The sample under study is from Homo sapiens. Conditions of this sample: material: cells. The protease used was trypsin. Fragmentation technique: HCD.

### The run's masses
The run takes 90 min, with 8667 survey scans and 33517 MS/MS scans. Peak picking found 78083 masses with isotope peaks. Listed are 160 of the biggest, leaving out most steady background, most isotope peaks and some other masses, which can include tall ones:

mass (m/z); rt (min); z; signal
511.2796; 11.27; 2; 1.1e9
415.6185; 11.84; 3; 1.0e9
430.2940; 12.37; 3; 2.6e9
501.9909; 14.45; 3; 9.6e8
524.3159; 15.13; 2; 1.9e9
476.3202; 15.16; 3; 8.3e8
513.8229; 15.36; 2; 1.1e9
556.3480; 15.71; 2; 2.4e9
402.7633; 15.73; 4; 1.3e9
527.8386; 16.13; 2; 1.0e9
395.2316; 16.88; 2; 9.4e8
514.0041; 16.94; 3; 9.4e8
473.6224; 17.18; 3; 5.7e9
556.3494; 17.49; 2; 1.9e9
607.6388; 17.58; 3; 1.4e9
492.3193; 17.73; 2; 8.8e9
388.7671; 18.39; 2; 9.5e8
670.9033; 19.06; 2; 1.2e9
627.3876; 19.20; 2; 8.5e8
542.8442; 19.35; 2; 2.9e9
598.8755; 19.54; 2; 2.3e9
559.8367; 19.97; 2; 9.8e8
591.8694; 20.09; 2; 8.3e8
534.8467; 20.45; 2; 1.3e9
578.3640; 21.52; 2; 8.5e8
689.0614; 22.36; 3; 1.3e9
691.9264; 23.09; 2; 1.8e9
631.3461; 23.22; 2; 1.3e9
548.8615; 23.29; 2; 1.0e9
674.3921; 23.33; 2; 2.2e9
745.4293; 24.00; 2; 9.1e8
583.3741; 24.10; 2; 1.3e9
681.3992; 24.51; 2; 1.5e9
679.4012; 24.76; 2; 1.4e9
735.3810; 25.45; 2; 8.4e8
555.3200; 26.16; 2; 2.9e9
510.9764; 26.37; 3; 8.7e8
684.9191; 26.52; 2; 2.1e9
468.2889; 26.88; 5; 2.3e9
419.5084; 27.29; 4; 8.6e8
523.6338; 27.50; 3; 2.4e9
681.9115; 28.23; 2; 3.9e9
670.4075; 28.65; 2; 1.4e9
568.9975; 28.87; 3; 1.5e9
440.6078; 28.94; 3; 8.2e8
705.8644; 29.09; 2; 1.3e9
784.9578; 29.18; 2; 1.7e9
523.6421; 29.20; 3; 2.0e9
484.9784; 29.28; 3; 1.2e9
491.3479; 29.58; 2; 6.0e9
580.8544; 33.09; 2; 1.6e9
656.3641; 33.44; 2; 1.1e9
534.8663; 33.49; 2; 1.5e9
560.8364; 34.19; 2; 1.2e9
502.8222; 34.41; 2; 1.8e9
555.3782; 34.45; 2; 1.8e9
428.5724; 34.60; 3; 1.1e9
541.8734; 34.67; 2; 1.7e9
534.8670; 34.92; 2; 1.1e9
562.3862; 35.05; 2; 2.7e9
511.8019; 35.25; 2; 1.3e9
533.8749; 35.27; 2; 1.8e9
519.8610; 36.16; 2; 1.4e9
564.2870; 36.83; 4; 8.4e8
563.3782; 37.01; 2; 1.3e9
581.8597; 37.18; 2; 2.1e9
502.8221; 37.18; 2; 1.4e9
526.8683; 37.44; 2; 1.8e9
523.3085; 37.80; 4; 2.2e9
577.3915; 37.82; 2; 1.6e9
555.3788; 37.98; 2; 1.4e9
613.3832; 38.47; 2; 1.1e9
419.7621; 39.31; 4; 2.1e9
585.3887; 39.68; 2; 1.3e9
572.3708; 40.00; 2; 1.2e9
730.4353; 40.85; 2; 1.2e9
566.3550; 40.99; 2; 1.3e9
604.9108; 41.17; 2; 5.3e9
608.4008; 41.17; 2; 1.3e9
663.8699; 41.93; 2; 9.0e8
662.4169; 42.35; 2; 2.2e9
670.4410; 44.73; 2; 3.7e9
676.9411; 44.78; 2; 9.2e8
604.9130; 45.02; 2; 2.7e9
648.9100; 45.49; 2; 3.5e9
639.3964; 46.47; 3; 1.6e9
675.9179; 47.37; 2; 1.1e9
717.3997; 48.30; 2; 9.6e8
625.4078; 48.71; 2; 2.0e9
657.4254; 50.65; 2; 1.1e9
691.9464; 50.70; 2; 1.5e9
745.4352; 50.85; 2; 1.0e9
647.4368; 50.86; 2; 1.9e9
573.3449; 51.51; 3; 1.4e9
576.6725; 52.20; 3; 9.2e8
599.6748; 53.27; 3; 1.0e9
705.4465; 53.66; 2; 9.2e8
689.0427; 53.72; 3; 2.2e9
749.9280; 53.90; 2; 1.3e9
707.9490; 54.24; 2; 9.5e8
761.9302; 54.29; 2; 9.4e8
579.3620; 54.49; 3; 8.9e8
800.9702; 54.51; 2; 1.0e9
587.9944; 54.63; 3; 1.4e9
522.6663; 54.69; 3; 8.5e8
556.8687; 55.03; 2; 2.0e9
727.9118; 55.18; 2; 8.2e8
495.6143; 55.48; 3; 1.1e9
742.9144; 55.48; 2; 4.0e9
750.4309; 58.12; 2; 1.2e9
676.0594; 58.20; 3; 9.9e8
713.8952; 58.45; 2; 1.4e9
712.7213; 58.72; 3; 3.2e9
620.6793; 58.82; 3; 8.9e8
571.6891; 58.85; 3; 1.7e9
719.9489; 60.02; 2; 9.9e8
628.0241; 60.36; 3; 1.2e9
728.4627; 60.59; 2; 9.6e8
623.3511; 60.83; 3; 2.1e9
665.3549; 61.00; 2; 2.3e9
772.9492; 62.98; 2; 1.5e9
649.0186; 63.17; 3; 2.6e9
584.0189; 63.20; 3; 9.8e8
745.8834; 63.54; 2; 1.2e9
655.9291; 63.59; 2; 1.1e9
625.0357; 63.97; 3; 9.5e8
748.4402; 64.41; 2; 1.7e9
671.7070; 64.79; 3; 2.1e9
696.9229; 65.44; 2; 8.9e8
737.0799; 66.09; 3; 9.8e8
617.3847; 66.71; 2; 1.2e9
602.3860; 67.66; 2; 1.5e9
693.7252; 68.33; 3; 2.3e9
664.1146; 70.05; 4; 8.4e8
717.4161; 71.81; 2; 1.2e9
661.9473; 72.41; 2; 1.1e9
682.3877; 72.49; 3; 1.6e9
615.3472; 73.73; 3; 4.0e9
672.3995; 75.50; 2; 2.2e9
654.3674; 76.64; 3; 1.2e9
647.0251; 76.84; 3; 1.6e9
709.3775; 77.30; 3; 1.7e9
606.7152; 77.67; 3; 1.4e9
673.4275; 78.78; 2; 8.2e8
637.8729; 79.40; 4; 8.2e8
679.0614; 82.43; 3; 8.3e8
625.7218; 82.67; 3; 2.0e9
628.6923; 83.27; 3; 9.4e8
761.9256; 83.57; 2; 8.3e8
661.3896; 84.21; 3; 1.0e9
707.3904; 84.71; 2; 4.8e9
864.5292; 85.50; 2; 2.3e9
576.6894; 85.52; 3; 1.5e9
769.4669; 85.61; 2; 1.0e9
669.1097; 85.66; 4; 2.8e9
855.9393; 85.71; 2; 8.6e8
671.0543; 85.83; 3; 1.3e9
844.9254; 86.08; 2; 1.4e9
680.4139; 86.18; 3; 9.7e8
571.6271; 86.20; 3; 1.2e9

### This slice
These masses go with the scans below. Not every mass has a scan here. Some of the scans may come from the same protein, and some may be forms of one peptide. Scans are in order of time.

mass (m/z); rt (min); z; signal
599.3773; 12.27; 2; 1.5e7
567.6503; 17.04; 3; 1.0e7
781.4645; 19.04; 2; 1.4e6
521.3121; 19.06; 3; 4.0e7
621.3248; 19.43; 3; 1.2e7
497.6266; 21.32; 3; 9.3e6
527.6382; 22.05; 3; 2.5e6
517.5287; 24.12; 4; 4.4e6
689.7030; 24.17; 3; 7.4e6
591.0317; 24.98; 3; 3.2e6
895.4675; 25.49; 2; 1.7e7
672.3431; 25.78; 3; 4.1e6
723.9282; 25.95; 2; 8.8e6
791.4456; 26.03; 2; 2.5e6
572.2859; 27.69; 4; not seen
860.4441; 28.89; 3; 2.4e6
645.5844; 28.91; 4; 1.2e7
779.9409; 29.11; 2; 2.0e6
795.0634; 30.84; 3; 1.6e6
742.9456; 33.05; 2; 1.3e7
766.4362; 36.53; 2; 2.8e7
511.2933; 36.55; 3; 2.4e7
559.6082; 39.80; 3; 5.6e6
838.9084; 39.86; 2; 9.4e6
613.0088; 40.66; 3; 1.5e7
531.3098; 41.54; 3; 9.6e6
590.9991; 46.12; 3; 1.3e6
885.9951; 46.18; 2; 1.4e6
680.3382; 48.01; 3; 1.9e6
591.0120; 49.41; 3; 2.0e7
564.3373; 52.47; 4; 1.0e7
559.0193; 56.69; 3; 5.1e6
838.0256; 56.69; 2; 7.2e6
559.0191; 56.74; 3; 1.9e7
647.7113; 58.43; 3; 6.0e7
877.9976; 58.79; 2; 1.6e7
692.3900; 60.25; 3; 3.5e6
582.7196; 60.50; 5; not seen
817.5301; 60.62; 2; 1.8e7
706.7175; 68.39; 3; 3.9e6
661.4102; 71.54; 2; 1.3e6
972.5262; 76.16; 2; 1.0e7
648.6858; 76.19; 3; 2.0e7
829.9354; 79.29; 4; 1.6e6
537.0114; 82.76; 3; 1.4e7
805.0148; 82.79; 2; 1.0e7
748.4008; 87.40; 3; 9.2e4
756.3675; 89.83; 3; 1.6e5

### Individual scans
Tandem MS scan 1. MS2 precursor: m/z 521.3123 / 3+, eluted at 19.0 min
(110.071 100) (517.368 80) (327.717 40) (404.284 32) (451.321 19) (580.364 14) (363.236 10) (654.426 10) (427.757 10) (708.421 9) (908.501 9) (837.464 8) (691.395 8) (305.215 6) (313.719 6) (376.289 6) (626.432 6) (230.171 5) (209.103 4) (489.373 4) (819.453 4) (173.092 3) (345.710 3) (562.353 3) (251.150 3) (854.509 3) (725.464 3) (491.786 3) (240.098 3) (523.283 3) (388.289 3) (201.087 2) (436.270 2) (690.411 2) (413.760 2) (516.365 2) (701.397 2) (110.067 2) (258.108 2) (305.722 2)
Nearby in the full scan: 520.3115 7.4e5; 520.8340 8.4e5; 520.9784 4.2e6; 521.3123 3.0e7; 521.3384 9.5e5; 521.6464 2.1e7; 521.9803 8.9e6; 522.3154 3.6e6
Peak assignments: [(110.071, "immonium H"), (173.092, "int. AE-28"), (201.087, "int. AE"), (209.103, "int. HA"), (240.098, "int. EQ-18"), (251.150, "int. LH"), (258.108, "int. EQ"), (305.215, "whole tag"), (327.717, "b3^2"), (345.710, "y3-18^2"), (363.236, "b4^2"), (376.289, "a1"), (404.284, "b1"), (427.757, "b5^2"), (451.321, "y1"), (489.373, "a2"), (491.786, "b6^2"), (517.368, "b2"), (523.283, "y6^2"), (562.353, "y2-18"), (580.364, "y2"), (626.432, "a3"), (654.426, "b3"), (690.411, "y3-18"), (691.395, "y3-17"), (708.421, "y3"), (725.464, "b4"), (819.453, "y4-18"), (837.464, "y4"), (854.509, "b5"), (908.501, "y5")]
Best candidate: [TMTpro]-VLHAEQEK[TMTpro]
Estimated confidence: 99%

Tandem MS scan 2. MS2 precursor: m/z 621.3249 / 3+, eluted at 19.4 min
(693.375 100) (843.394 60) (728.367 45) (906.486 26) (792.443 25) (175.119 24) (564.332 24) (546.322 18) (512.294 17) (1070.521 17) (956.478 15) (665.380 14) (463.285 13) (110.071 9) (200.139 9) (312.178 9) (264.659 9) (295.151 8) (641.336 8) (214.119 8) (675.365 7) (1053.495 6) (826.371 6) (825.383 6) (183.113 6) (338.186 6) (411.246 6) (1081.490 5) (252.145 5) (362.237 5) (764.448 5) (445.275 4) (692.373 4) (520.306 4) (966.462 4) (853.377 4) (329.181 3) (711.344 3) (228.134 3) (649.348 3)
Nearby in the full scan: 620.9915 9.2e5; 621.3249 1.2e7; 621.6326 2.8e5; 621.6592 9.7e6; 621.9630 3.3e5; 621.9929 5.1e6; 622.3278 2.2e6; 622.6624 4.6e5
Peak assignments: [(110.071, "immonium H"), (175.119, "y1"), (200.139, "int. NI-28"), (214.119, "int. VN"), (228.134, "int. NI"), (295.151, "y2-17"), (312.178, "y2"), (362.237, "b1"), (411.246, "y3"), (445.275, "b2-18"), (463.285, "b2"), (512.294, "y4"), (546.322, "b3-18"), (564.332, "b3"), (641.336, "y5"), (665.380, "a4"), (675.365, "b4-18"), (693.375, "b4"), (711.344, "y6-17"), (728.367, "y6"), (764.448, "a5"), (792.443, "b5"), (825.383, "y7-18"), (826.371, "y7-17"), (843.394, "y7"), (906.486, "b6"), (956.478, "y8"), (1053.495, "y9-17"), (1070.521, "y9")]
Best candidate: [TMTpro]-GTTEVNIDSETVHR
Estimated confidence: 99%

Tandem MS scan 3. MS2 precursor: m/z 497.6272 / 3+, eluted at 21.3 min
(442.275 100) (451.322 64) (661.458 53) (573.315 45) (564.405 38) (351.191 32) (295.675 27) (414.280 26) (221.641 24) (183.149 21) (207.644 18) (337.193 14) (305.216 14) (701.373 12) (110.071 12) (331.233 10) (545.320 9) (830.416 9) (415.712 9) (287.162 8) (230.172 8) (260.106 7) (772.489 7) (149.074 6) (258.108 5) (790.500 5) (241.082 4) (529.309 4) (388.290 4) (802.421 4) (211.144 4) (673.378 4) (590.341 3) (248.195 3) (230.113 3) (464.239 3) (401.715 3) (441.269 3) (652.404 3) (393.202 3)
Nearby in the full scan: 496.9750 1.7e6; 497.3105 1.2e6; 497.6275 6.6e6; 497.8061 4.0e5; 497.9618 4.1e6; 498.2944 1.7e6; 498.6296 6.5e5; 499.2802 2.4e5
Peak assignments: [(110.071, "immonium H"), (183.149, "int. PL-28"), (211.144, "int. PL"), (221.641, "b1^2"), (230.113, "int. QE-28"), (258.108, "int. QE"), (260.106, "int. MQ"), (287.162, "b2^2"), (305.216, "whole tag"), (331.233, "y3^2"), (351.191, "b3^2"), (414.280, "a1"), (415.712, "b4^2"), (442.275, "b1"), (451.322, "y1"), (464.239, "b5^2"), (545.320, "a2"), (564.405, "y2"), (573.315, "b2"), (661.458, "y3"), (673.378, "a3"), (701.373, "b3"), (772.489, "y4-18"), (790.500, "y4"), (802.421, "a4"), (830.416, "b4")]
Best candidate: [TMTpro]-HMQEPLK[TMTpro]
Estimated confidence: 99%

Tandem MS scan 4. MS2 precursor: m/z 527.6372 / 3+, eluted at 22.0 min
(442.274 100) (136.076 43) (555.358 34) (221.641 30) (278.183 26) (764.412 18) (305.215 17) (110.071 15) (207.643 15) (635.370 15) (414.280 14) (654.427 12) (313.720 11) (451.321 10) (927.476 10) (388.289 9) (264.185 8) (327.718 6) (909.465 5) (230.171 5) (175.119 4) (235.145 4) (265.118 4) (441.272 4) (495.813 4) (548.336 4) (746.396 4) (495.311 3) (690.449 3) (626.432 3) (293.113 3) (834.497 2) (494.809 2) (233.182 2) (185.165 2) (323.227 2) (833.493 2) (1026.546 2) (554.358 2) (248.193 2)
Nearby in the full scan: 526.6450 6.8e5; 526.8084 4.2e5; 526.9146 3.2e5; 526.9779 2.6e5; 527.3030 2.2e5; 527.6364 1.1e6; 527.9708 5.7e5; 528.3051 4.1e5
Peak assignments: [(110.071, "immonium H"), (136.076, "immonium Y"), (221.641, "b1^2"), (265.118, "int. YE-28"), (278.183, "b2^2"), (293.113, "int. YE"), (305.215, "whole tag"), (327.718, "b3^2"), (414.280, "a1"), (442.274, "b1"), (451.321, "y1"), (548.336, "y2"), (555.358, "b2"), (626.432, "a3"), (635.370, "y3"), (654.427, "b3"), (746.396, "y4-18"), (764.412, "y4"), (909.465, "y5-18"), (927.476, "y5"), (1026.546, "y6")]
Best candidate: [TMTpro]-HLVYESD[Dehydrated]K[TMTpro]
Estimated confidence: 70%
Alternatives: [TMTpro]-HLVYES[Dehydrated]DK[TMTpro] (confidence 20%)
These differ only in where the modification sits.

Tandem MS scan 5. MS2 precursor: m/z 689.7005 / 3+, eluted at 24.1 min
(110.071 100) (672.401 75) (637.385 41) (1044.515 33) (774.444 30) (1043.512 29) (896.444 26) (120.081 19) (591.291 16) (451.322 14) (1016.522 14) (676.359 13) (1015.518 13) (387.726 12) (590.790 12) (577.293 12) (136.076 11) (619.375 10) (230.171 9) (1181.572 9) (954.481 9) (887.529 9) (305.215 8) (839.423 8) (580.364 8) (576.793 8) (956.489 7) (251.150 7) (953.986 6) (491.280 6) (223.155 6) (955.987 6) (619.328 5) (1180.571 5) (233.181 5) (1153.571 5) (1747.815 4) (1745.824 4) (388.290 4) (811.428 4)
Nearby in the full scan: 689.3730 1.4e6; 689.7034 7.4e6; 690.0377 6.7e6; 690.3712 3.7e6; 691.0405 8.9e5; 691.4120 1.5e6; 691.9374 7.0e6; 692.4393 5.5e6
Peak assignments: [(110.071, "immonium H"), (120.081, "immonium F"), (136.076, "immonium Y"), (223.155, "int. HL-28"), (251.150, "int. HL"), (305.215, "whole tag"), (387.726, "y4^2"), (451.322, "y1"), (491.280, "b2"), (580.364, "y2"), (590.790, "b8^2"), (591.291, "b8^2 isotope"), (619.375, "y3-18"), (637.385, "y3"), (676.359, "b4"), (774.444, "y4"), (811.428, "a5"), (839.423, "b5"), (887.529, "y5"), (896.444, "b6"), (1015.518, "a7"), (1016.522, "a7 isotope"), (1043.512, "b7"), (1044.515, "b7 isotope"), (1180.571, "b8")]
Best candidate: [TMTpro]-GEQGYGFHLHGEK[TMTpro]
Estimated confidence: 99%

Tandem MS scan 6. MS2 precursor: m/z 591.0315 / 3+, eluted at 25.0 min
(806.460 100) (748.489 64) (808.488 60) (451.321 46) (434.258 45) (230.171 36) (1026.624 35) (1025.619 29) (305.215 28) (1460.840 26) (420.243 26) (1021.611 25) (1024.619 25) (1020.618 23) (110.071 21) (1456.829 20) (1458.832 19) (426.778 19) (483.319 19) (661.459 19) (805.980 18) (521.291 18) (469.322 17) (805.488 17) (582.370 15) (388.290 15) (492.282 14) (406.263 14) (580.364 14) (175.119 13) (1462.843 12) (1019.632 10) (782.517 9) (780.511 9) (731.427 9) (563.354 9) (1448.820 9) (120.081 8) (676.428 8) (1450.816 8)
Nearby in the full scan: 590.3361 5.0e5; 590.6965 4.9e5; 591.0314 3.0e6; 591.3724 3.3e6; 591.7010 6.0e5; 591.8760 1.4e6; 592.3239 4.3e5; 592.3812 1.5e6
Peak assignments: [(305.215, "whole tag"), (420.243, "b1"), (426.778, "b2^2"), (451.321, "y1"), (483.319, "b3^2"), (580.364, "y2"), (676.428, "y6^2"), (806.460, "y4")]
Best candidate: [TMTpro]-DK[TMTpro]IPEEK[TMTpro]
Estimated confidence: 99%

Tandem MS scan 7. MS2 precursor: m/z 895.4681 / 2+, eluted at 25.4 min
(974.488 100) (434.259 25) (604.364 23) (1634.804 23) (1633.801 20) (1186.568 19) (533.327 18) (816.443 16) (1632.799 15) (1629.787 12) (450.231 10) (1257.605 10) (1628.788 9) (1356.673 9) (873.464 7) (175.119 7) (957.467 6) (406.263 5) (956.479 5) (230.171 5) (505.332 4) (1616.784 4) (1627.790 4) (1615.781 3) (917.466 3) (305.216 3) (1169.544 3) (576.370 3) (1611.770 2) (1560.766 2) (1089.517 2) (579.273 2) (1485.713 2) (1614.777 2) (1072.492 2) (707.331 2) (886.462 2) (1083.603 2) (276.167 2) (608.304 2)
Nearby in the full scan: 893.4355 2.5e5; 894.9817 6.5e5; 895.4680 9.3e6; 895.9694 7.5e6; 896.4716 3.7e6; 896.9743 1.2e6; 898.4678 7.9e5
Peak assignments: [(175.119, "y1"), (276.167, "y2"), (305.216, "whole tag"), (406.263, "a1"), (434.259, "b1"), (450.231, "y4"), (505.332, "a2"), (533.327, "b2"), (576.370, "a3"), (579.273, "y5"), (604.364, "b3"), (608.304, "int. PDGPLQ"), (707.331, "y6"), (816.443, "b5"), (873.464, "b6"), (886.462, "precursor-18^2"), (917.466, "y8"), (956.479, "y9-18"), (957.467, "y9-17"), (974.488, "y9"), (1072.492, "y10-17"), (1083.603, "b8"), (1089.517, "y10"), (1169.544, "y11-17"), (1186.568, "y11"), (1257.605, "y12"), (1356.673, "y13")]
Best candidate: [TMTpro]-EVAPDGPLQESSTR
Estimated confidence: 99%

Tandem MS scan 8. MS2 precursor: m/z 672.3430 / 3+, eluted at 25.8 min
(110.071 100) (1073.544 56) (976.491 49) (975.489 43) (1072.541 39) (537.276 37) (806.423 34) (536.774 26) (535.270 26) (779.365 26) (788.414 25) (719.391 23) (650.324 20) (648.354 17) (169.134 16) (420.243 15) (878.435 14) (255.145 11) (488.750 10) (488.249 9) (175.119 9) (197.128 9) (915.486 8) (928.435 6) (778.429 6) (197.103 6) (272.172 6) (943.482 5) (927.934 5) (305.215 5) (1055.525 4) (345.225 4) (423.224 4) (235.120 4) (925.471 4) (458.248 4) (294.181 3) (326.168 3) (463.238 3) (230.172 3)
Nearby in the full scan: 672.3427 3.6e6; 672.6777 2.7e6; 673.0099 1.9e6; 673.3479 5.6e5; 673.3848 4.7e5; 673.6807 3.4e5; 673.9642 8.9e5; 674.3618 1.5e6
Peak assignments: [(110.071, "immonium H"), (169.134, "int. PV-28"), (175.119, "y1"), (197.128, "int. PV"), (235.120, "int. HP"), (255.145, "y2-17"), (272.172, "y2"), (294.181, "int. PPV"), (305.215, "whole tag"), (420.243, "b1"), (423.224, "int. PPVE"), (463.238, "b6-18^2"), (488.249, "y9^2"), (488.750, "y9^2 isotope"), (535.270, "b2"), (536.774, "y10^2"), (648.354, "b3"), (650.324, "y6"), (719.391, "b4"), (778.429, "a5"), (779.365, "y7"), (788.414, "b5-18"), (806.423, "b5"), (878.435, "y8"), (915.486, "a6"), (925.471, "b6-18"), (943.482, "b6"), (975.489, "y9"), (976.491, "y9 isotope"), (1055.525, "y10-17"), (1072.541, "y10")]
Best candidate: [TMTpro]-N[Deamidated]DIASHPPVEGSYAPR
Estimated confidence: 99%

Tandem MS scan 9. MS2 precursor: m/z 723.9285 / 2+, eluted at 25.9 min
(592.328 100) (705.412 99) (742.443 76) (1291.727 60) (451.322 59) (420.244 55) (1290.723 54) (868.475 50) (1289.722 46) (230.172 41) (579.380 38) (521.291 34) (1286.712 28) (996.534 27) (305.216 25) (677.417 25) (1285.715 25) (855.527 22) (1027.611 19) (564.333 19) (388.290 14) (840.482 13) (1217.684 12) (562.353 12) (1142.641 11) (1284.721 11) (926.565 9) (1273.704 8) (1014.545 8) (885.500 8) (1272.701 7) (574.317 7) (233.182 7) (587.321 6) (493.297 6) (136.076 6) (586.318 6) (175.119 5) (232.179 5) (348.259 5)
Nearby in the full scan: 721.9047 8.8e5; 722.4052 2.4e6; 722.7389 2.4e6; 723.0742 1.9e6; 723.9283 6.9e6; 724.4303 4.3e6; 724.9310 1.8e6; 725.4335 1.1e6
Peak assignments: [(136.076, "immonium Y"), (305.216, "whole tag"), (420.244, "b1"), (451.322, "y1"), (493.297, "a2"), (521.291, "b2"), (562.353, "y2-17"), (564.333, "a3"), (574.317, "b3-18"), (579.380, "y2"), (592.328, "b3"), (677.417, "a4"), (705.412, "b4"), (742.443, "y3"), (840.482, "a5"), (855.527, "y4"), (868.475, "b5"), (926.565, "y5"), (996.534, "b6"), (1027.611, "y6")]
Best candidate: [TMTpro]-DTAIYQK[TMTpro]
Estimated confidence: 99%

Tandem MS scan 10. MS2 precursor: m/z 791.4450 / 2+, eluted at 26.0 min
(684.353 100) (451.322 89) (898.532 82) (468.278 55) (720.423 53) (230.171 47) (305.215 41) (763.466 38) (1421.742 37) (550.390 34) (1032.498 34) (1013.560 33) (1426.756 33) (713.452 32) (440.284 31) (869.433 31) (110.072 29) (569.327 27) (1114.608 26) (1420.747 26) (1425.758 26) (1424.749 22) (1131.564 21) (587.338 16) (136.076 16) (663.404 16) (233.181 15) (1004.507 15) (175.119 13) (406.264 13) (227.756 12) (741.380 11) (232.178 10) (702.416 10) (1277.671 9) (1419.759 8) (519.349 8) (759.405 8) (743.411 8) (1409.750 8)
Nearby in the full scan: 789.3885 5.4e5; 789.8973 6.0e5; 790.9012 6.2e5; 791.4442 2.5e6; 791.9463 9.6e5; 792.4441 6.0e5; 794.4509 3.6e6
Peak assignments: [(136.076, "immonium Y"), (305.215, "whole tag"), (440.284, "a1"), (451.322, "y1"), (468.278, "b1"), (550.390, "y2"), (569.327, "b2"), (684.353, "b3"), (713.452, "y3"), (741.380, "b4"), (869.433, "b5"), (898.532, "y5"), (1004.507, "a6"), (1013.560, "y6"), (1032.498, "b6"), (1114.608, "y7"), (1131.564, "b7")]
Best candidate: [TMTpro]-YTN[Deamidated]GQYVK[TMTpro]
Estimated confidence: 99%

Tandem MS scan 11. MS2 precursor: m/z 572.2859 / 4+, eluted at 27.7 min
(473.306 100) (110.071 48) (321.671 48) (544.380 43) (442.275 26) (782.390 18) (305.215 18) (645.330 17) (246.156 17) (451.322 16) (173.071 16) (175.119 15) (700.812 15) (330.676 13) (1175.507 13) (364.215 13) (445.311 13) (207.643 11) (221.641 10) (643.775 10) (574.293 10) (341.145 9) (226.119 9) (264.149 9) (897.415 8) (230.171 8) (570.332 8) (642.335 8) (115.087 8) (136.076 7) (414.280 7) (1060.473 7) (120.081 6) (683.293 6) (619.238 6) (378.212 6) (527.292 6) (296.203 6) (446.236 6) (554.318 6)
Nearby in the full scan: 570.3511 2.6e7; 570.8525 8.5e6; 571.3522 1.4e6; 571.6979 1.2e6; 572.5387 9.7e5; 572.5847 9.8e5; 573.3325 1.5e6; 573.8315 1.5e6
Peak assignments: [(110.071, "immonium H"), (136.076, "immonium Y"), (175.119, "y1"), (221.641, "b1^2"), (226.119, "int. PQ"), (246.156, "y2"), (305.215, "whole tag"), (321.671, "b2-18^2"), (330.676, "b2^2"), (341.145, "int. PQD"), (378.212, "b3-18^2"), (414.280, "a1"), (442.275, "b1"), (446.236, "y4"), (574.293, "y5"), (619.238, "int. PQDYD"), (642.335, "b2-18"), (643.775, "y11-17^2"), (645.330, "y6"), (700.812, "y12^2"), (782.390, "y7"), (897.415, "y8"), (1060.473, "y9"), (1175.507, "y10")]
Best candidate: [TMTpro]-HW[Dioxidation]ILPQDYDHAQAEAR
Estimated confidence: 90%

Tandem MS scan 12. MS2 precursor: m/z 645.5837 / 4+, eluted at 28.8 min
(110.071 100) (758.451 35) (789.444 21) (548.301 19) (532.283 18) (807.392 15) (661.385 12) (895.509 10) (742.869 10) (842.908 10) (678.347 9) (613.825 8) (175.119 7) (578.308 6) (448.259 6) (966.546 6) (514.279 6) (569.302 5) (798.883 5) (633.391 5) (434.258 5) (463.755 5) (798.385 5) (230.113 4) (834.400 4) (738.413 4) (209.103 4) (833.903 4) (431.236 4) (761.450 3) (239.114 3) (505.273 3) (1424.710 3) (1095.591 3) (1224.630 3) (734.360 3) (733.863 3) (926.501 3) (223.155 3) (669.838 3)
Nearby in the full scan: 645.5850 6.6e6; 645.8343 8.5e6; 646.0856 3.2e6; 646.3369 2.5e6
Peak assignments: [(110.071, "immonium H"), (175.119, "y1"), (209.103, "int. AH"), (230.113, "int. TQ"), (239.114, "int. HT"), (431.236, "y3"), (434.258, "b1"), (448.259, "y7^2"), (463.755, "b5^2"), (505.273, "b6-18^2"), (514.279, "b6^2"), (532.283, "y4"), (548.301, "b2"), (569.302, "b7-18^2"), (578.308, "b7^2"), (613.825, "b8^2"), (633.391, "a3"), (661.385, "b3"), (669.838, "b9-17^2"), (678.347, "b9^2"), (733.863, "b10-18^2"), (734.360, "b10-17^2"), (742.869, "b10^2"), (758.451, "y6"), (761.450, "a4"), (789.444, "b4"), (798.385, "b11-18^2"), (798.883, "b11-17^2"), (807.392, "b11^2"), (833.903, "b12-18^2"), (834.400, "b12-17^2"), (842.908, "b12^2"), (895.509, "y7"), (926.501, "b5"), (966.546, "y8"), (1095.591, "y9"), (1224.630, "y10"), (1424.710, "y12")]
Best candidate: [TMTpro]-ENLQHTQAEEEAHLLTQQR
Estimated confidence: 99%

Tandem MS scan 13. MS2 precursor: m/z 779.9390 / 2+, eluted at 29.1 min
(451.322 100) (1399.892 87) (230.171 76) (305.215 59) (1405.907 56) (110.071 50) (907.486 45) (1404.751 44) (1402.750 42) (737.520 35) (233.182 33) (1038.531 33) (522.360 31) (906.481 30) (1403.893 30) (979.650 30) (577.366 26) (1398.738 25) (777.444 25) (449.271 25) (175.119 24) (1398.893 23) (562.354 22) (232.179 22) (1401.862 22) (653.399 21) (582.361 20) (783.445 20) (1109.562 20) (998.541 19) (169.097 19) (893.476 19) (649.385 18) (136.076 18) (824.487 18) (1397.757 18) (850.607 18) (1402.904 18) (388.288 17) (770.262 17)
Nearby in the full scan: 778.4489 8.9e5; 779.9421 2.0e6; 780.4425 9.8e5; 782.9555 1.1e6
Peak assignments: [(305.215, "whole tag"), (449.271, "b2"), (451.322, "y1"), (522.360, "y2"), (562.354, "b3"), (649.385, "b4"), (653.399, "y3"), (777.444, "b5"), (893.476, "y5-17"), (906.481, "b6")]
Best candidate: [TMTpro]-GSLSQEMAK[TMTpro]
Estimated confidence: 99%

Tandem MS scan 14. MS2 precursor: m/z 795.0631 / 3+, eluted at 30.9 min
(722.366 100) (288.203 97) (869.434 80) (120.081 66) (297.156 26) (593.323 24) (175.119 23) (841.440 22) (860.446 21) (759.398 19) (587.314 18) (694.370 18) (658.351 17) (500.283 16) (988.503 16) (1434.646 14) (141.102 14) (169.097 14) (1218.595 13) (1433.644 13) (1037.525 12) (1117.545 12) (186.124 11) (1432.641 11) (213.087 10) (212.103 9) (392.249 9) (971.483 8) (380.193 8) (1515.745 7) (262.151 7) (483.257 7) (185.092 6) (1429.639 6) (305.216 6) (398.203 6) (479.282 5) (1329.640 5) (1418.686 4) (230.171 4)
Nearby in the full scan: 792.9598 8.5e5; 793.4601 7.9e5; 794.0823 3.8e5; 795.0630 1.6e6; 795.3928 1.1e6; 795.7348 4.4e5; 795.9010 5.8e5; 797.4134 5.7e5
Peak assignments: [(120.081, "immonium F"), (141.102, "int. PA-28"), (169.097, "int. PA"), (175.119, "y1"), (185.092, "int. SP"), (213.087, "int. PD"), (288.203, "y2"), (297.156, "int. PAQ"), (305.216, "whole tag"), (392.249, "b1"), (398.203, "int. PAQT"), (479.282, "b2"), (483.257, "y4-17"), (500.283, "y4"), (587.314, "y5"), (593.323, "b3"), (658.351, "y6"), (694.370, "a4"), (722.366, "b4"), (759.398, "y7"), (841.440, "a5"), (860.446, "y8"), (869.434, "b5"), (971.483, "y9-17"), (988.503, "y9"), (1037.525, "b7"), (1117.545, "y10"), (1218.595, "y11"), (1329.640, "y12-17")]
Best candidate: [TMTpro]-SSNEFPAQTEQTTASPDIR
Estimated confidence: 99%

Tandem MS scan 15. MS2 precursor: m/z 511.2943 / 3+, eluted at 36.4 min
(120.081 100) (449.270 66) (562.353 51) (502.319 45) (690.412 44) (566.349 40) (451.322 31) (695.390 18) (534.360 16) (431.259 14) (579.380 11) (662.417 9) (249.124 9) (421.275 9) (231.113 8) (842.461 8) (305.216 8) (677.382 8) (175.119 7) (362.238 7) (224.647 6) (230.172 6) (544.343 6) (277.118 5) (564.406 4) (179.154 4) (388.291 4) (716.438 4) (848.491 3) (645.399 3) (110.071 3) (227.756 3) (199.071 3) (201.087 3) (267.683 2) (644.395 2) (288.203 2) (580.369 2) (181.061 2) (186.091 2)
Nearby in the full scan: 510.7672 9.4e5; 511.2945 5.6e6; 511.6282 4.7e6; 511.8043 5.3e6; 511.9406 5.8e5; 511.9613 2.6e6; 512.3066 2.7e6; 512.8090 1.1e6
Peak assignments: [(120.081, "immonium F"), (249.124, "int. FE-28"), (277.118, "int. FE"), (305.216, "whole tag"), (362.238, "b1"), (421.275, "a2"), (431.259, "b2-18"), (449.270, "b2"), (451.322, "y1"), (534.360, "a3"), (544.343, "b3-18"), (562.353, "b3"), (566.349, "y2"), (662.417, "a4"), (677.382, "y3-18"), (690.412, "b4"), (695.390, "y3"), (842.461, "y4")]
Best candidate: [TMTpro]-GSLQFEDK[TMTpro]
Estimated confidence: 99%

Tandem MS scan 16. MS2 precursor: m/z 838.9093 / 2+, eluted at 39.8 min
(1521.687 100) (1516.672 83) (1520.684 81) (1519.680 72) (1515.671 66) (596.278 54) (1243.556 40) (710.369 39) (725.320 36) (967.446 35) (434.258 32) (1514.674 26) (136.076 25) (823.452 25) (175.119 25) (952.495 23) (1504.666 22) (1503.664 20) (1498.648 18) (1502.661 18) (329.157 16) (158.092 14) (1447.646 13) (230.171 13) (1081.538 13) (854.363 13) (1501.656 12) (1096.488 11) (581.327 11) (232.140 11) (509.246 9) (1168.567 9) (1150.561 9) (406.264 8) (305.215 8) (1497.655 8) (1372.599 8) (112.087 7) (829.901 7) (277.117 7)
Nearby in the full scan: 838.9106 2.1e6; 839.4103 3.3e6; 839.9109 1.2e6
Peak assignments: [(112.087, "immonium R-17"), (136.076, "immonium Y"), (158.092, "y1-17"), (175.119, "y1"), (232.140, "y2"), (277.117, "int. FE"), (305.215, "whole tag"), (329.157, "y3-17"), (406.264, "a1"), (434.258, "b1"), (509.246, "y4"), (581.327, "b2"), (596.278, "y5"), (710.369, "b3"), (725.320, "y6"), (823.452, "b4"), (829.901, "precursor-18^2"), (854.363, "y7"), (952.495, "b5"), (967.446, "y8"), (1081.538, "b6"), (1096.488, "y9"), (1150.561, "b7-18"), (1168.567, "b7"), (1243.556, "y10")]
Best candidate: [TMTpro]-EFELEESYNGR
Estimated confidence: 99%

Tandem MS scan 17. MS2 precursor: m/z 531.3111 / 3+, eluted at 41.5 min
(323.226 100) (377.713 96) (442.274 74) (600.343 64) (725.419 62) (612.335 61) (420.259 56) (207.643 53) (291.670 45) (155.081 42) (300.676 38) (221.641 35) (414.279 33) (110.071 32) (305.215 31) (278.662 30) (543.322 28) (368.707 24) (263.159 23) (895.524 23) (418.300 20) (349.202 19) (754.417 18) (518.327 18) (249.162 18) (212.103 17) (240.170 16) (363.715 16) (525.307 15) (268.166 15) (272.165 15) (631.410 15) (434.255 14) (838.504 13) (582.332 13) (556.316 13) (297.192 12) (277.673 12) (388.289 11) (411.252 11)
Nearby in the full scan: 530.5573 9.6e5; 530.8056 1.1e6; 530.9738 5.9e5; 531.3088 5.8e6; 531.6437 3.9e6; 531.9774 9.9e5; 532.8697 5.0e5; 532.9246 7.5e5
Peak assignments: nothing assigned
Best candidate: no reliable match

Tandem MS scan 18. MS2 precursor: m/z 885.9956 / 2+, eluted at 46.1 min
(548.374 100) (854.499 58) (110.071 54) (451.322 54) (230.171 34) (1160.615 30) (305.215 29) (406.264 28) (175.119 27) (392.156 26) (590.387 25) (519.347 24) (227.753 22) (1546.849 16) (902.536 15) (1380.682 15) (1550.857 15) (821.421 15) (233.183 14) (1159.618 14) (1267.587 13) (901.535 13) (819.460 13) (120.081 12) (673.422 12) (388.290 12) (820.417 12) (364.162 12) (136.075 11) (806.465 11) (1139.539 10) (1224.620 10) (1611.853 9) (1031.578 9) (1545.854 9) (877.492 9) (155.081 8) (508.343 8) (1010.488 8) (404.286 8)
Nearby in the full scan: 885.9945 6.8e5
Peak assignments: [(305.215, "whole tag"), (406.264, "b1"), (451.322, "y1"), (519.347, "b2"), (548.374, "y2"), (590.387, "b3"), (673.422, "b4-64"), (806.465, "y4"), (877.492, "precursor-17^2"), (901.535, "b6-64"), (1159.618, "b8-64")]
Best candidate: [TMTpro]-TLAM[Oxidation]LDEEPK[TMTpro]
Estimated confidence: 99%

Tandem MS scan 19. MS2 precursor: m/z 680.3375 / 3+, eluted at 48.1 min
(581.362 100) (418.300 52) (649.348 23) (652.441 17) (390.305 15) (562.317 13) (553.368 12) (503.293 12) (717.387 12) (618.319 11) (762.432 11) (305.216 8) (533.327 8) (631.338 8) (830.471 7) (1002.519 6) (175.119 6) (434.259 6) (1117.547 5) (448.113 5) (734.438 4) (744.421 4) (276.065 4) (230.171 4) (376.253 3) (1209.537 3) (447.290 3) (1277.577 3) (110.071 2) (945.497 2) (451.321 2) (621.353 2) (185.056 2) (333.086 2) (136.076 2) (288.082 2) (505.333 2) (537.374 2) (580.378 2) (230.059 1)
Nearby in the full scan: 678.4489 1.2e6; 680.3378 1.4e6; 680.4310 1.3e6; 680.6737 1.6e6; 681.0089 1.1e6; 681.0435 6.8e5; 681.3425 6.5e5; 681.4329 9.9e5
Peak assignments: [(175.119, "y1"), (288.082, "int. DGD"), (305.216, "whole tag"), (333.086, "int. C[Carbamidomethyl]DG"), (376.253, "b1"), (447.290, "b2"), (448.113, "int. C[Carbamidomethyl]DGD"), (503.293, "y4"), (562.317, "b3"), (618.319, "y5"), (621.353, "a4"), (631.338, "b4-18"), (649.348, "b4"), (717.387, "y6"), (734.438, "a5"), (744.421, "b5-18"), (762.432, "b5"), (830.471, "y7"), (945.497, "y8"), (1002.519, "y9"), (1117.547, "y10"), (1209.537, "b9"), (1277.577, "y11")]
Best candidate: [TMTpro]-AADSIC[Carbamidomethyl]DGDLVDSQIR
Estimated confidence: 99%

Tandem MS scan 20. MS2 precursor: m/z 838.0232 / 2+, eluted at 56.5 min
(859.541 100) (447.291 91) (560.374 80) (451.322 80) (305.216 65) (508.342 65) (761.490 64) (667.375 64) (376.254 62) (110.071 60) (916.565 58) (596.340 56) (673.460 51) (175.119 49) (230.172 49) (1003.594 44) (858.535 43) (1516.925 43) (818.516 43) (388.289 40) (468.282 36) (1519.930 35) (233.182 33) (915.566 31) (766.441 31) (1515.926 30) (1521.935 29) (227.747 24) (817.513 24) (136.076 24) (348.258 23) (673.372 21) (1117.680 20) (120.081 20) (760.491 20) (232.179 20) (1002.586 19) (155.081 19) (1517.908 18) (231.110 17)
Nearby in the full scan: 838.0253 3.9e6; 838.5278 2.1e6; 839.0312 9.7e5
Peak assignments: [(305.216, "whole tag"), (348.258, "a1"), (376.254, "b1"), (447.291, "b2"), (451.322, "y1"), (508.342, "y2"), (560.374, "b3"), (673.460, "b4"), (760.491, "b5"), (761.490, "y5"), (817.513, "b6"), (858.535, "y6"), (915.566, "y7"), (1002.586, "y8")]
Best candidate: [TMTpro]-AALLSGPPGVGK[TMTpro]
Estimated confidence: 99%

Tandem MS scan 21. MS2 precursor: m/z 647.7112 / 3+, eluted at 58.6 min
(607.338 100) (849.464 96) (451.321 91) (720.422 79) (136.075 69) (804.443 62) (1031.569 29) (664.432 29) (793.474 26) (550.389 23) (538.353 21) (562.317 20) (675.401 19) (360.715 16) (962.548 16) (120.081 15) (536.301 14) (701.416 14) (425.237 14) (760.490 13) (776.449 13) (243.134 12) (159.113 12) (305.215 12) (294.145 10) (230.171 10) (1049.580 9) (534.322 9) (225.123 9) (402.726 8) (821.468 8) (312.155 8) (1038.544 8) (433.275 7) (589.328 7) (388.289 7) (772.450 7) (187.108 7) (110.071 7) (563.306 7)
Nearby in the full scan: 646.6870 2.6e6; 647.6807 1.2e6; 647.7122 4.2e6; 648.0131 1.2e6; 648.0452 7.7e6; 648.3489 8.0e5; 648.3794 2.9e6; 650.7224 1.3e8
Peak assignments: [(159.113, "int. SV-28"), (187.108, "int. SV"), (225.123, "int. LE-18"), (243.134, "int. LE"), (305.215, "whole tag"), (451.321, "y1"), (536.301, "b3"), (550.389, "y2"), (589.328, "b4-18"), (607.338, "b4"), (664.432, "y3"), (720.422, "b5"), (776.449, "y4-17"), (793.474, "y4"), (821.468, "a6"), (849.464, "b6"), (962.548, "b7"), (1031.569, "b8-18"), (1049.580, "b8")]
Best candidate: [TMTpro]-SGSALELSVENVK[TMTpro]
Estimated confidence: 99%
Likely also present: [TMTpro]-GAEIEYAMAYSK[TMTpro] (3+, m/z 647.68): b2 433.275, y2 538.353, b3 562.317, b4 675.401, y3 701.416, y4 772.450, b5 804.443, b7 1038.544

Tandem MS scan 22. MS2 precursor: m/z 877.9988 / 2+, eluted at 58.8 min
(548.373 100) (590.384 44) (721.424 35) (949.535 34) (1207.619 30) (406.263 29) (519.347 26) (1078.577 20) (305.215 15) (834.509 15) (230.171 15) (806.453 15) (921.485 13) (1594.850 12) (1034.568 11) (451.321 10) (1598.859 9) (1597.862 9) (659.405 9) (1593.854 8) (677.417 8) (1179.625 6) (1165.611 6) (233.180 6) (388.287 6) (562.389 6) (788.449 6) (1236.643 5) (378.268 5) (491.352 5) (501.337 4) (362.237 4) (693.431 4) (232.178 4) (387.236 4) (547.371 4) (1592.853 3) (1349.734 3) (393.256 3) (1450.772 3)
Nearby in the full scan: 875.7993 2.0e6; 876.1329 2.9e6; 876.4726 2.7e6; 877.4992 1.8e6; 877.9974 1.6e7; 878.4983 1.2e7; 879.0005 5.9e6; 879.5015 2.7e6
Against scan 18, the neutral mass is about 15.99 Da lighter. The peaks in common include scan 18's b1, b2, b3, y1, y2 and y4.
Peak assignments: [(305.215, "whole tag"), (378.268, "a1"), (406.263, "b1"), (451.321, "y1"), (491.352, "a2"), (501.337, "b2-18"), (519.347, "b2"), (548.373, "y2"), (562.389, "a3"), (590.384, "b3"), (659.405, "y3-18"), (677.417, "y3"), (693.431, "a4"), (721.424, "b4"), (788.449, "y4-18"), (806.453, "y4"), (834.509, "b5"), (921.485, "y5"), (949.535, "b6"), (1034.568, "y6"), (1078.577, "b7"), (1165.611, "y7"), (1179.625, "a8"), (1207.619, "b8"), (1236.643, "y8"), (1349.734, "y9")]
Best candidate: [TMTpro]-TLAMLDEEPK[TMTpro]
Estimated confidence: 99%

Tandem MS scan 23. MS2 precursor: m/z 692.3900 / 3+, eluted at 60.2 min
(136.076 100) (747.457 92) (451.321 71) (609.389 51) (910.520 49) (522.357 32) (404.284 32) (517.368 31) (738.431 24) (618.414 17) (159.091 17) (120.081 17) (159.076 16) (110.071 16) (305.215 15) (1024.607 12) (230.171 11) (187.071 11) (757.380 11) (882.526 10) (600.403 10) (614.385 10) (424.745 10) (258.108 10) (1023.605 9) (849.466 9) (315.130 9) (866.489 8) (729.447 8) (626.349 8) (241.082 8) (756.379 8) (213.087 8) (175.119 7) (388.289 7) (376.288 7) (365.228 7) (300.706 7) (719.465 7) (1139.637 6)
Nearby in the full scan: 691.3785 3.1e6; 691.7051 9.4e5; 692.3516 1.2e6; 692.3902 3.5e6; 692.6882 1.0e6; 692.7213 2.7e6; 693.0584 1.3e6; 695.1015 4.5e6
Peak assignments: [(136.076, "immonium Y"), (159.076, "int. SA"), (187.071, "int. N[Deamidated]A"), (258.108, "int. QE"), (305.215, "whole tag"), (315.130, "int. N[Deamidated]AQ"), (376.288, "a1"), (404.284, "b1"), (424.745, "y5-18^2"), (451.321, "y1"), (517.368, "b2"), (522.357, "y2"), (600.403, "b3-18"), (609.389, "y3"), (618.414, "b3"), (719.465, "a4"), (729.447, "b4-18"), (738.431, "y4"), (747.457, "b4"), (849.466, "y5-17"), (866.489, "y5"), (882.526, "a5"), (910.520, "b5"), (1023.605, "b6")]
Best candidate: [TMTpro]-VITEYLN[Deamidated]AQESAK[TMTpro]
Estimated confidence: 90%

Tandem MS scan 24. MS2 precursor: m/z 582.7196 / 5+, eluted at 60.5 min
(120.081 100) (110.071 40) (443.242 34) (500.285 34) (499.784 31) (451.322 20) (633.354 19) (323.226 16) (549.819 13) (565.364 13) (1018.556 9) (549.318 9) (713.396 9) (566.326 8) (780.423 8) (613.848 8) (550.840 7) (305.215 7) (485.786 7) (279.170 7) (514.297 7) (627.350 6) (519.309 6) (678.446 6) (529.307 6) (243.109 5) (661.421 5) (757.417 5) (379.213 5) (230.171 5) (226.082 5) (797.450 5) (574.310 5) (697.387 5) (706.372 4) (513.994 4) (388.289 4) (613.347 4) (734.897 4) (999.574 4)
Peak assignments: [(110.071, "immonium H"), (120.081, "immonium F"), (305.215, "whole tag"), (451.322, "y1"), (519.309, "b2"), (565.364, "y2"), (633.354, "b3"), (661.421, "y3-17"), (678.446, "y3"), (734.897, "b11-18^2"), (780.423, "b4")]
Best candidate: [TMTpro]-VDNFVANHLATHTWSPHLNK[TMTpro]
Estimated confidence: 90%

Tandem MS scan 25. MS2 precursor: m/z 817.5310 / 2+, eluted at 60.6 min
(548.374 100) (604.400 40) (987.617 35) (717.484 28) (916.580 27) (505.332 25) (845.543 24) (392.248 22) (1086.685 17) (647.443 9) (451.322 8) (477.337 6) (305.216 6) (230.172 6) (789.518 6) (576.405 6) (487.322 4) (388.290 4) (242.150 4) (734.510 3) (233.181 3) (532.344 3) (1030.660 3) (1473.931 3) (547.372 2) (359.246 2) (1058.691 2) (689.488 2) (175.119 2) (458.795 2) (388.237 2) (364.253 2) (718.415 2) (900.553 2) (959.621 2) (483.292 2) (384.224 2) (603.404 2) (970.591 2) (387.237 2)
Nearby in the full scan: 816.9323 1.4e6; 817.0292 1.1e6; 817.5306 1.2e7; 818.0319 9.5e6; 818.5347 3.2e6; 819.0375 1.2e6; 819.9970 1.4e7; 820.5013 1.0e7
Peak assignments: [(242.150, "int. LQ"), (305.216, "whole tag"), (364.253, "a1"), (384.224, "int. LQAA"), (392.248, "b1"), (451.322, "y1"), (477.337, "a2"), (487.322, "b2-18"), (505.332, "b2"), (548.374, "y2"), (576.405, "a3"), (604.400, "b3"), (647.443, "y3"), (689.488, "a4"), (717.484, "b4"), (789.518, "y5"), (845.543, "b5"), (900.553, "y6-17"), (916.580, "b6"), (959.621, "a7"), (970.591, "b7-17"), (987.617, "b7"), (1030.660, "y7"), (1058.691, "a8"), (1086.685, "b8")]
Best candidate: [TMTpro]-SIVLQAAVPK[TMTpro]
Estimated confidence: 99%

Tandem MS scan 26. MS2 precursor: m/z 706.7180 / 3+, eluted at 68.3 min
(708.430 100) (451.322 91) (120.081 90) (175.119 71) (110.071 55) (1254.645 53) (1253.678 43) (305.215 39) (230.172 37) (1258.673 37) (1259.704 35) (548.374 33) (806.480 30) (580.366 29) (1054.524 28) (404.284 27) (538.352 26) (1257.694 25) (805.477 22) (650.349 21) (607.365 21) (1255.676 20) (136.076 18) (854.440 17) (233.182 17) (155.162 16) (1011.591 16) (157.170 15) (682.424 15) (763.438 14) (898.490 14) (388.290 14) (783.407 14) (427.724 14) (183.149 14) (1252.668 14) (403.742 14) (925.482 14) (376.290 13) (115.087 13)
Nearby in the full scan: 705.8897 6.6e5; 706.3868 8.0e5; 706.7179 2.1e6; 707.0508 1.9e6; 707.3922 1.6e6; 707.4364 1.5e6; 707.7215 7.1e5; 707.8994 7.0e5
Peak assignments: [(120.081, "immonium F"), (305.215, "whole tag"), (451.322, "y1"), (580.366, "y2"), (650.349, "b3-17"), (708.430, "y3"), (805.477, "y4")]
Best candidate: [TMTpro]-FNTDAAEFIPQEK[TMTpro]
Estimated confidence: 90%

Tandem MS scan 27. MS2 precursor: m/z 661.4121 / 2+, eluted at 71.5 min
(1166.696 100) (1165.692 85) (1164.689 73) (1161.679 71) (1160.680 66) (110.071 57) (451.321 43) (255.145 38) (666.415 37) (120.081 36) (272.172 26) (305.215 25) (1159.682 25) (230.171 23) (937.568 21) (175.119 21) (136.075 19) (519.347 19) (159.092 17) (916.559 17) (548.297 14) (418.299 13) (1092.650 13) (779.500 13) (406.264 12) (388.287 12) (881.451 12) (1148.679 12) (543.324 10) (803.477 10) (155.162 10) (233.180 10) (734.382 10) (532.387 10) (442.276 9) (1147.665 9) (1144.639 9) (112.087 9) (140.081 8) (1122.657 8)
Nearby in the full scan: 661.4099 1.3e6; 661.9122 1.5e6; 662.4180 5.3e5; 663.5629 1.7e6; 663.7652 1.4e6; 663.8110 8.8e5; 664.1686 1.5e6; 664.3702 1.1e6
Peak assignments: [(112.087, "immonium R-17"), (120.081, "immonium F"), (175.119, "y1"), (255.145, "y2-17"), (272.172, "y2"), (305.215, "whole tag"), (406.264, "b1"), (442.276, "y4"), (519.347, "b2"), (543.324, "y5"), (666.415, "b3"), (779.500, "b4"), (803.477, "y7"), (916.559, "y8"), (937.568, "b6")]
Best candidate: [TMTpro]-TLFITGLPR
Estimated confidence: 99%

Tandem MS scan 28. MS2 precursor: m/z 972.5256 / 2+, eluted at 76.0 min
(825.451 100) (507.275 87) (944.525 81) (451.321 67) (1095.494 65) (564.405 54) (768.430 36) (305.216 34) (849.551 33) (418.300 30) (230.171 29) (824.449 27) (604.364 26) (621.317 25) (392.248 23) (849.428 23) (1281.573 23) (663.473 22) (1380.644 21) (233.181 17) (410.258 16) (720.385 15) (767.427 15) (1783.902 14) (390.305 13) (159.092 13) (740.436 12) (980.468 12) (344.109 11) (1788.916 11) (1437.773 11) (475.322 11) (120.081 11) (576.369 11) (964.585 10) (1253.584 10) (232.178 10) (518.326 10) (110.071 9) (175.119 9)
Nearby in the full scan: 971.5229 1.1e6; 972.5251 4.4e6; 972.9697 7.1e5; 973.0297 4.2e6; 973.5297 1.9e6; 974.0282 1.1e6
Peak assignments: [(159.092, "immonium W"), (305.216, "whole tag"), (392.248, "b1"), (451.321, "y1"), (507.275, "b2"), (564.405, "y2"), (621.317, "b3"), (663.473, "y3"), (720.385, "b4"), (849.428, "b5"), (849.551, "y4"), (964.585, "y5"), (980.468, "b6"), (1095.494, "b7"), (1253.584, "a8"), (1281.573, "b8"), (1380.644, "b9"), (1437.773, "y9")]
Best candidate: [TMTpro]-SN[Deamidated]NVEMDWVLK[TMTpro]
Estimated confidence: 99%

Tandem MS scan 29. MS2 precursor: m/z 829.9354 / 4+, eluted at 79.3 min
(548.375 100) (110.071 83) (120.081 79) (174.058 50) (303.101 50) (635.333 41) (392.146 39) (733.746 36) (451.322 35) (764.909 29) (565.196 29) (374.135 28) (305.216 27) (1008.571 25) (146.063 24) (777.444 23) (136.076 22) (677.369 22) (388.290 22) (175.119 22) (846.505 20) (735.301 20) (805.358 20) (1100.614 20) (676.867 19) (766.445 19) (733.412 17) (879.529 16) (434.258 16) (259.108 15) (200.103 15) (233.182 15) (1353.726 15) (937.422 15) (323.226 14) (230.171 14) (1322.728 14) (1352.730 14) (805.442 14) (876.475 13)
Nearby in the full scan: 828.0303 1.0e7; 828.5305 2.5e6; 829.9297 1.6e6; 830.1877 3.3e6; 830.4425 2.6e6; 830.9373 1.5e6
Peak assignments: [(110.071, "immonium H"), (120.081, "immonium F"), (146.063, "a1"), (174.058, "b1"), (200.103, "int. GAA"), (303.101, "b2"), (305.216, "whole tag"), (374.135, "int. EFD-18"), (392.146, "int. EFD"), (451.322, "y1"), (548.375, "y2"), (565.196, "b4"), (676.867, "y12^2"), (677.369, "y12^2 isotope"), (733.412, "y17^3"), (733.746, "y17^3 isotope"), (735.301, "b6"), (777.444, "y5"), (846.505, "int. PTSQK[TMTpro]"), (1352.730, "y12"), (1353.726, "y12 isotope")]
Best candidate: [Acetyl]-MEFDLGAALEPTSQK[TMTpro]PGVGAGHGGDPK[TMTpro]
Estimated confidence: 90%

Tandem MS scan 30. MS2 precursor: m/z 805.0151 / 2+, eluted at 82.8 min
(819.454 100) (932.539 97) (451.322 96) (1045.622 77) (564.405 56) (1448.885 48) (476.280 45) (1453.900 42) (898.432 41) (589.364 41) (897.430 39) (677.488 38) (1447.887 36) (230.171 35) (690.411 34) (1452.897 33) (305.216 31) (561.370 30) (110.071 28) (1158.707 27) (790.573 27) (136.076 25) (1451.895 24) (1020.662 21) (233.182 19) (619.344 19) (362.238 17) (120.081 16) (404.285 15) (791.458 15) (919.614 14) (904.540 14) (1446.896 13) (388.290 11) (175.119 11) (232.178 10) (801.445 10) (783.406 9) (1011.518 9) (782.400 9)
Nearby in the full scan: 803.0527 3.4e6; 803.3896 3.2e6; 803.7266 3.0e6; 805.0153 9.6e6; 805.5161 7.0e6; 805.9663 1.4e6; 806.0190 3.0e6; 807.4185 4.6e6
Peak assignments: [(305.216, "whole tag"), (362.238, "b1"), (451.322, "y1"), (476.280, "b2"), (561.370, "a3"), (564.405, "y2"), (589.364, "b3"), (677.488, "y3"), (690.411, "b4"), (790.573, "y4"), (791.458, "a5"), (801.445, "b5-18"), (819.454, "b5"), (904.540, "a6"), (919.614, "y5"), (932.539, "b6"), (1020.662, "y6"), (1045.622, "b7"), (1158.707, "b8")]
Best candidate: [TMTpro]-GNITELLLK[TMTpro]
Estimated confidence: 99%

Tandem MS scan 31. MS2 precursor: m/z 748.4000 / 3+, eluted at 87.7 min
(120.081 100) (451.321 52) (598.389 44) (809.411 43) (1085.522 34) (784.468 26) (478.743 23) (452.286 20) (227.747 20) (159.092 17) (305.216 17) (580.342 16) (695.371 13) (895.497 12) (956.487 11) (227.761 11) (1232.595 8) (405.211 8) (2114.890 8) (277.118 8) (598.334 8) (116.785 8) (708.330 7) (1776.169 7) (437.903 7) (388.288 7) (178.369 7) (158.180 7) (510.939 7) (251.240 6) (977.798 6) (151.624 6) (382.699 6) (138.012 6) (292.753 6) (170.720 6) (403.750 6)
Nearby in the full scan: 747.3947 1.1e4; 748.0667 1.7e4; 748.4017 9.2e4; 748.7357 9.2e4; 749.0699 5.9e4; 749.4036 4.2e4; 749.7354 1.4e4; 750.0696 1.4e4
Peak assignments: [(120.081, "immonium F"), (159.092, "immonium W"), (277.118, "int. FE"), (305.216, "whole tag"), (451.321, "y1"), (452.286, "b1"), (580.342, "b2"), (598.389, "y2"), (695.371, "b3"), (784.468, "y3"), (809.411, "b4"), (895.497, "y4-17"), (956.487, "b5"), (1085.522, "b6"), (1232.595, "b7")]
Best candidate: [TMTpro]-FQDNFEFVQWFK[TMTpro]
Estimated confidence: 99%

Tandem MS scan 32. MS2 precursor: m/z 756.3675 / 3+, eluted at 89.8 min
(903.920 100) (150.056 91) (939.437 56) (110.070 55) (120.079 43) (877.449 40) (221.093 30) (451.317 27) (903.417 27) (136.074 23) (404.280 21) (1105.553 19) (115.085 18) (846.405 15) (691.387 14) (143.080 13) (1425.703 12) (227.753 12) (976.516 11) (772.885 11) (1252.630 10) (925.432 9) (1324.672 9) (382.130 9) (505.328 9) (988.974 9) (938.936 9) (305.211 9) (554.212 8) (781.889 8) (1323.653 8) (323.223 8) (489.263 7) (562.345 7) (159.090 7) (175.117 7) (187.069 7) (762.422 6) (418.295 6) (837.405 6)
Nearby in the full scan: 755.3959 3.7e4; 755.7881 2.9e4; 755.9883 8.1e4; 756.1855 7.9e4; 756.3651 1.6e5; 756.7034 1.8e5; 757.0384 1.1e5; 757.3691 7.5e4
Peak assignments: [(110.070, "immonium H"), (115.085, "int. AA-28"), (120.079, "immonium F"), (143.080, "int. AA"), (150.056, "y1"), (187.069, "int. GE"), (221.093, "y2"), (305.211, "whole tag"), (382.130, "int. HED"), (404.280, "b1"), (505.328, "b2"), (562.345, "b3"), (691.387, "b4"), (762.422, "b5"), (877.449, "b6"), (903.417, "b14^2"), (938.936, "b15^2"), (976.516, "b7"), (1105.553, "b8"), (1252.630, "b9"), (1323.653, "b10")]
Best candidate: [TMTpro]-VTGEADVEFATHEDAVAAM
Estimated confidence: 99%

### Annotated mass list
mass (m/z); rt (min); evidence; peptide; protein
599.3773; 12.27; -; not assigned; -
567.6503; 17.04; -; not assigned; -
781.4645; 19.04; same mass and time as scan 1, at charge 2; [TMTpro]-VLHAEQEK[TMTpro]; FKBP15
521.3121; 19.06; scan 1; [TMTpro]-VLHAEQEK[TMTpro]; FKBP15
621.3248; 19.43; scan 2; [TMTpro]-GTTEVNIDSETVHR; BOD1L1
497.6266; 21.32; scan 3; [TMTpro]-HMQEPLK[TMTpro]; MAP1A
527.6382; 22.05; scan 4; [TMTpro]-HLVYESD[Dehydrated]K[TMTpro] (site uncertain); RCN1
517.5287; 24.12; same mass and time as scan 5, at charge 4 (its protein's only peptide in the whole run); [TMTpro]-GEQGYGFHLHGEK[TMTpro]; NHERF2 (rests on one peptide)
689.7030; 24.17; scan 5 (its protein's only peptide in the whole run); [TMTpro]-GEQGYGFHLHGEK[TMTpro]; NHERF2 (rests on one peptide)
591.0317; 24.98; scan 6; [TMTpro]-DK[TMTpro]IPEEK[TMTpro]; MAP1A
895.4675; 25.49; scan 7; [TMTpro]-EVAPDGPLQESSTR; FKBP15
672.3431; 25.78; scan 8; [TMTpro]-N[Deamidated]DIASHPPVEGSYAPR; SND1
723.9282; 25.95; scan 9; [TMTpro]-DTAIYQK[TMTpro]; MAP1A
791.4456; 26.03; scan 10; [TMTpro]-YTN[Deamidated]GQYVK[TMTpro]; FKBP15
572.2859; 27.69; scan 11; [TMTpro]-HW[Dioxidation]ILPQDYDHAQAEAR; RCN1
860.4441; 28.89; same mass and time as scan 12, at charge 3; [TMTpro]-ENLQHTQAEEEAHLLTQQR; TAOK3
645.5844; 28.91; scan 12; [TMTpro]-ENLQHTQAEEEAHLLTQQR; TAOK3
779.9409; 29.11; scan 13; [TMTpro]-GSLSQEMAK[TMTpro]; BOD1L1
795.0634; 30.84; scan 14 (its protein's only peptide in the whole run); [TMTpro]-SSNEFPAQTEQTTASPDIR; DCBLD2 (rests on one peptide)
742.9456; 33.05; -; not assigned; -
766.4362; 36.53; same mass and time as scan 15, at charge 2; [TMTpro]-GSLQFEDK[TMTpro]; CUL5
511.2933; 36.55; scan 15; [TMTpro]-GSLQFEDK[TMTpro]; CUL5
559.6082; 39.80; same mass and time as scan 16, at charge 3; [TMTpro]-EFELEESYNGR; FKBP15
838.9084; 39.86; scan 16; [TMTpro]-EFELEESYNGR; FKBP15
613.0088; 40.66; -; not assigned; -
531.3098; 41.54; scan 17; not assigned; -
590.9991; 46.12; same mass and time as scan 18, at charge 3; [TMTpro]-TLAM[Oxidation]LDEEPK[TMTpro]; RFC1
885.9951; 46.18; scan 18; [TMTpro]-TLAM[Oxidation]LDEEPK[TMTpro]; RFC1
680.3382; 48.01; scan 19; [TMTpro]-AADSIC[Carbamidomethyl]DGDLVDSQIR; RFC1
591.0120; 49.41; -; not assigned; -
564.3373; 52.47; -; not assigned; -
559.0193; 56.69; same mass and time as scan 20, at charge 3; [TMTpro]-AALLSGPPGVGK[TMTpro]; RFC1
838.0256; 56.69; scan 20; [TMTpro]-AALLSGPPGVGK[TMTpro]; RFC1
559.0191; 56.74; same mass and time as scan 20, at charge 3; [TMTpro]-AALLSGPPGVGK[TMTpro]; RFC1
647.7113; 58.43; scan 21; [TMTpro]-SGSALELSVENVK[TMTpro]; PPM1B
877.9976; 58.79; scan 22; [TMTpro]-TLAMLDEEPK[TMTpro]; RFC1
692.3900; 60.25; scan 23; [TMTpro]-VITEYLN[Deamidated]AQESAK[TMTpro]; SND1
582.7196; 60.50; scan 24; [TMTpro]-VDNFVANHLATHTWSPHLNK[TMTpro]; BOD1L1
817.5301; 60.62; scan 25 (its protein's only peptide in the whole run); [TMTpro]-SIVLQAAVPK[TMTpro]; GGA3 (rests on one peptide)
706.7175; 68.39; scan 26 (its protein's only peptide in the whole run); [TMTpro]-FNTDAAEFIPQEK[TMTpro]; NFX1 (rests on one peptide)
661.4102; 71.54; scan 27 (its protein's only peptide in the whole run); [TMTpro]-TLFITGLPR; TMEM63A (rests on one peptide)
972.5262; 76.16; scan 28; [TMTpro]-SN[Deamidated]NVEMDWVLK[TMTpro]; HNRNPH1
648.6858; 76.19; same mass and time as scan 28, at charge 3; [TMTpro]-SN[Deamidated]NVEMDWVLK[TMTpro]; HNRNPH1
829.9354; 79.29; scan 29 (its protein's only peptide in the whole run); [Acetyl]-MEFDLGAALEPTSQK[TMTpro]PGVGAGHGGDPK[TMTpro]; IMUP (rests on one peptide)
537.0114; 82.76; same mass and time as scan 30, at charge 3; [TMTpro]-GNITELLLK[TMTpro]; SND1
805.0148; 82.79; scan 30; [TMTpro]-GNITELLLK[TMTpro]; SND1
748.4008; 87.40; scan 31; [TMTpro]-FQDNFEFVQWFK[TMTpro]; MAPRE1
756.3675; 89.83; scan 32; [TMTpro]-VTGEADVEFATHEDAVAAM; HNRNPH1 (or a close relative)

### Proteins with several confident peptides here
- Scans 1, 7, 10 and 16: 4 peptides of FK506-binding protein 15 (FKBP15, Q5T1M5). These scans cover residues 85-92, 631-638, 901-911 and 1082-1095 of its 1219 residues.
- Scans 2, 13 and 24: 3 peptides of Biorientation of chromosomes in cell division protein 1-like 1 (BOD1L1, Q8NFC6). These scans cover residues 91-110, 1076-1084 and 1227-1240 of its 3051 residues.
- Scans 3, 6 and 9: 3 peptides of Microtubule-associated protein 1A (MAP1A, P78559). These scans cover residues 684-690, 1384-1390 and 1447-1453 of its 2803 residues.
- Scans 4 and 11: 2 peptides of Reticulocalbin-1 (RCN1, Q15293). These scans cover residues 271-294 of its 331 residues.
- Scans 8, 23 and 30: 3 peptides of Staphylococcal nuclease domain-containing protein 1 (SND1, Q7KZF4). These scans cover residues 282-290, 716-731 and 874-886 of its 910 residues.
- Scans 18, 19, 20 and 22: 3 peptides of Replication factor C subunit 1 (RFC1, P35251). These scans cover residues 228-237, 646-657 and 911-926 of its 1148 residues.
- Scans 28 and 32: 2 peptides of Heterogeneous nuclear ribonucleoprotein H (HNRNPH1, P31943). These scans cover residues 88-98 and 327-345 of its 449 residues. 1 of the peptides could also come from a close relative.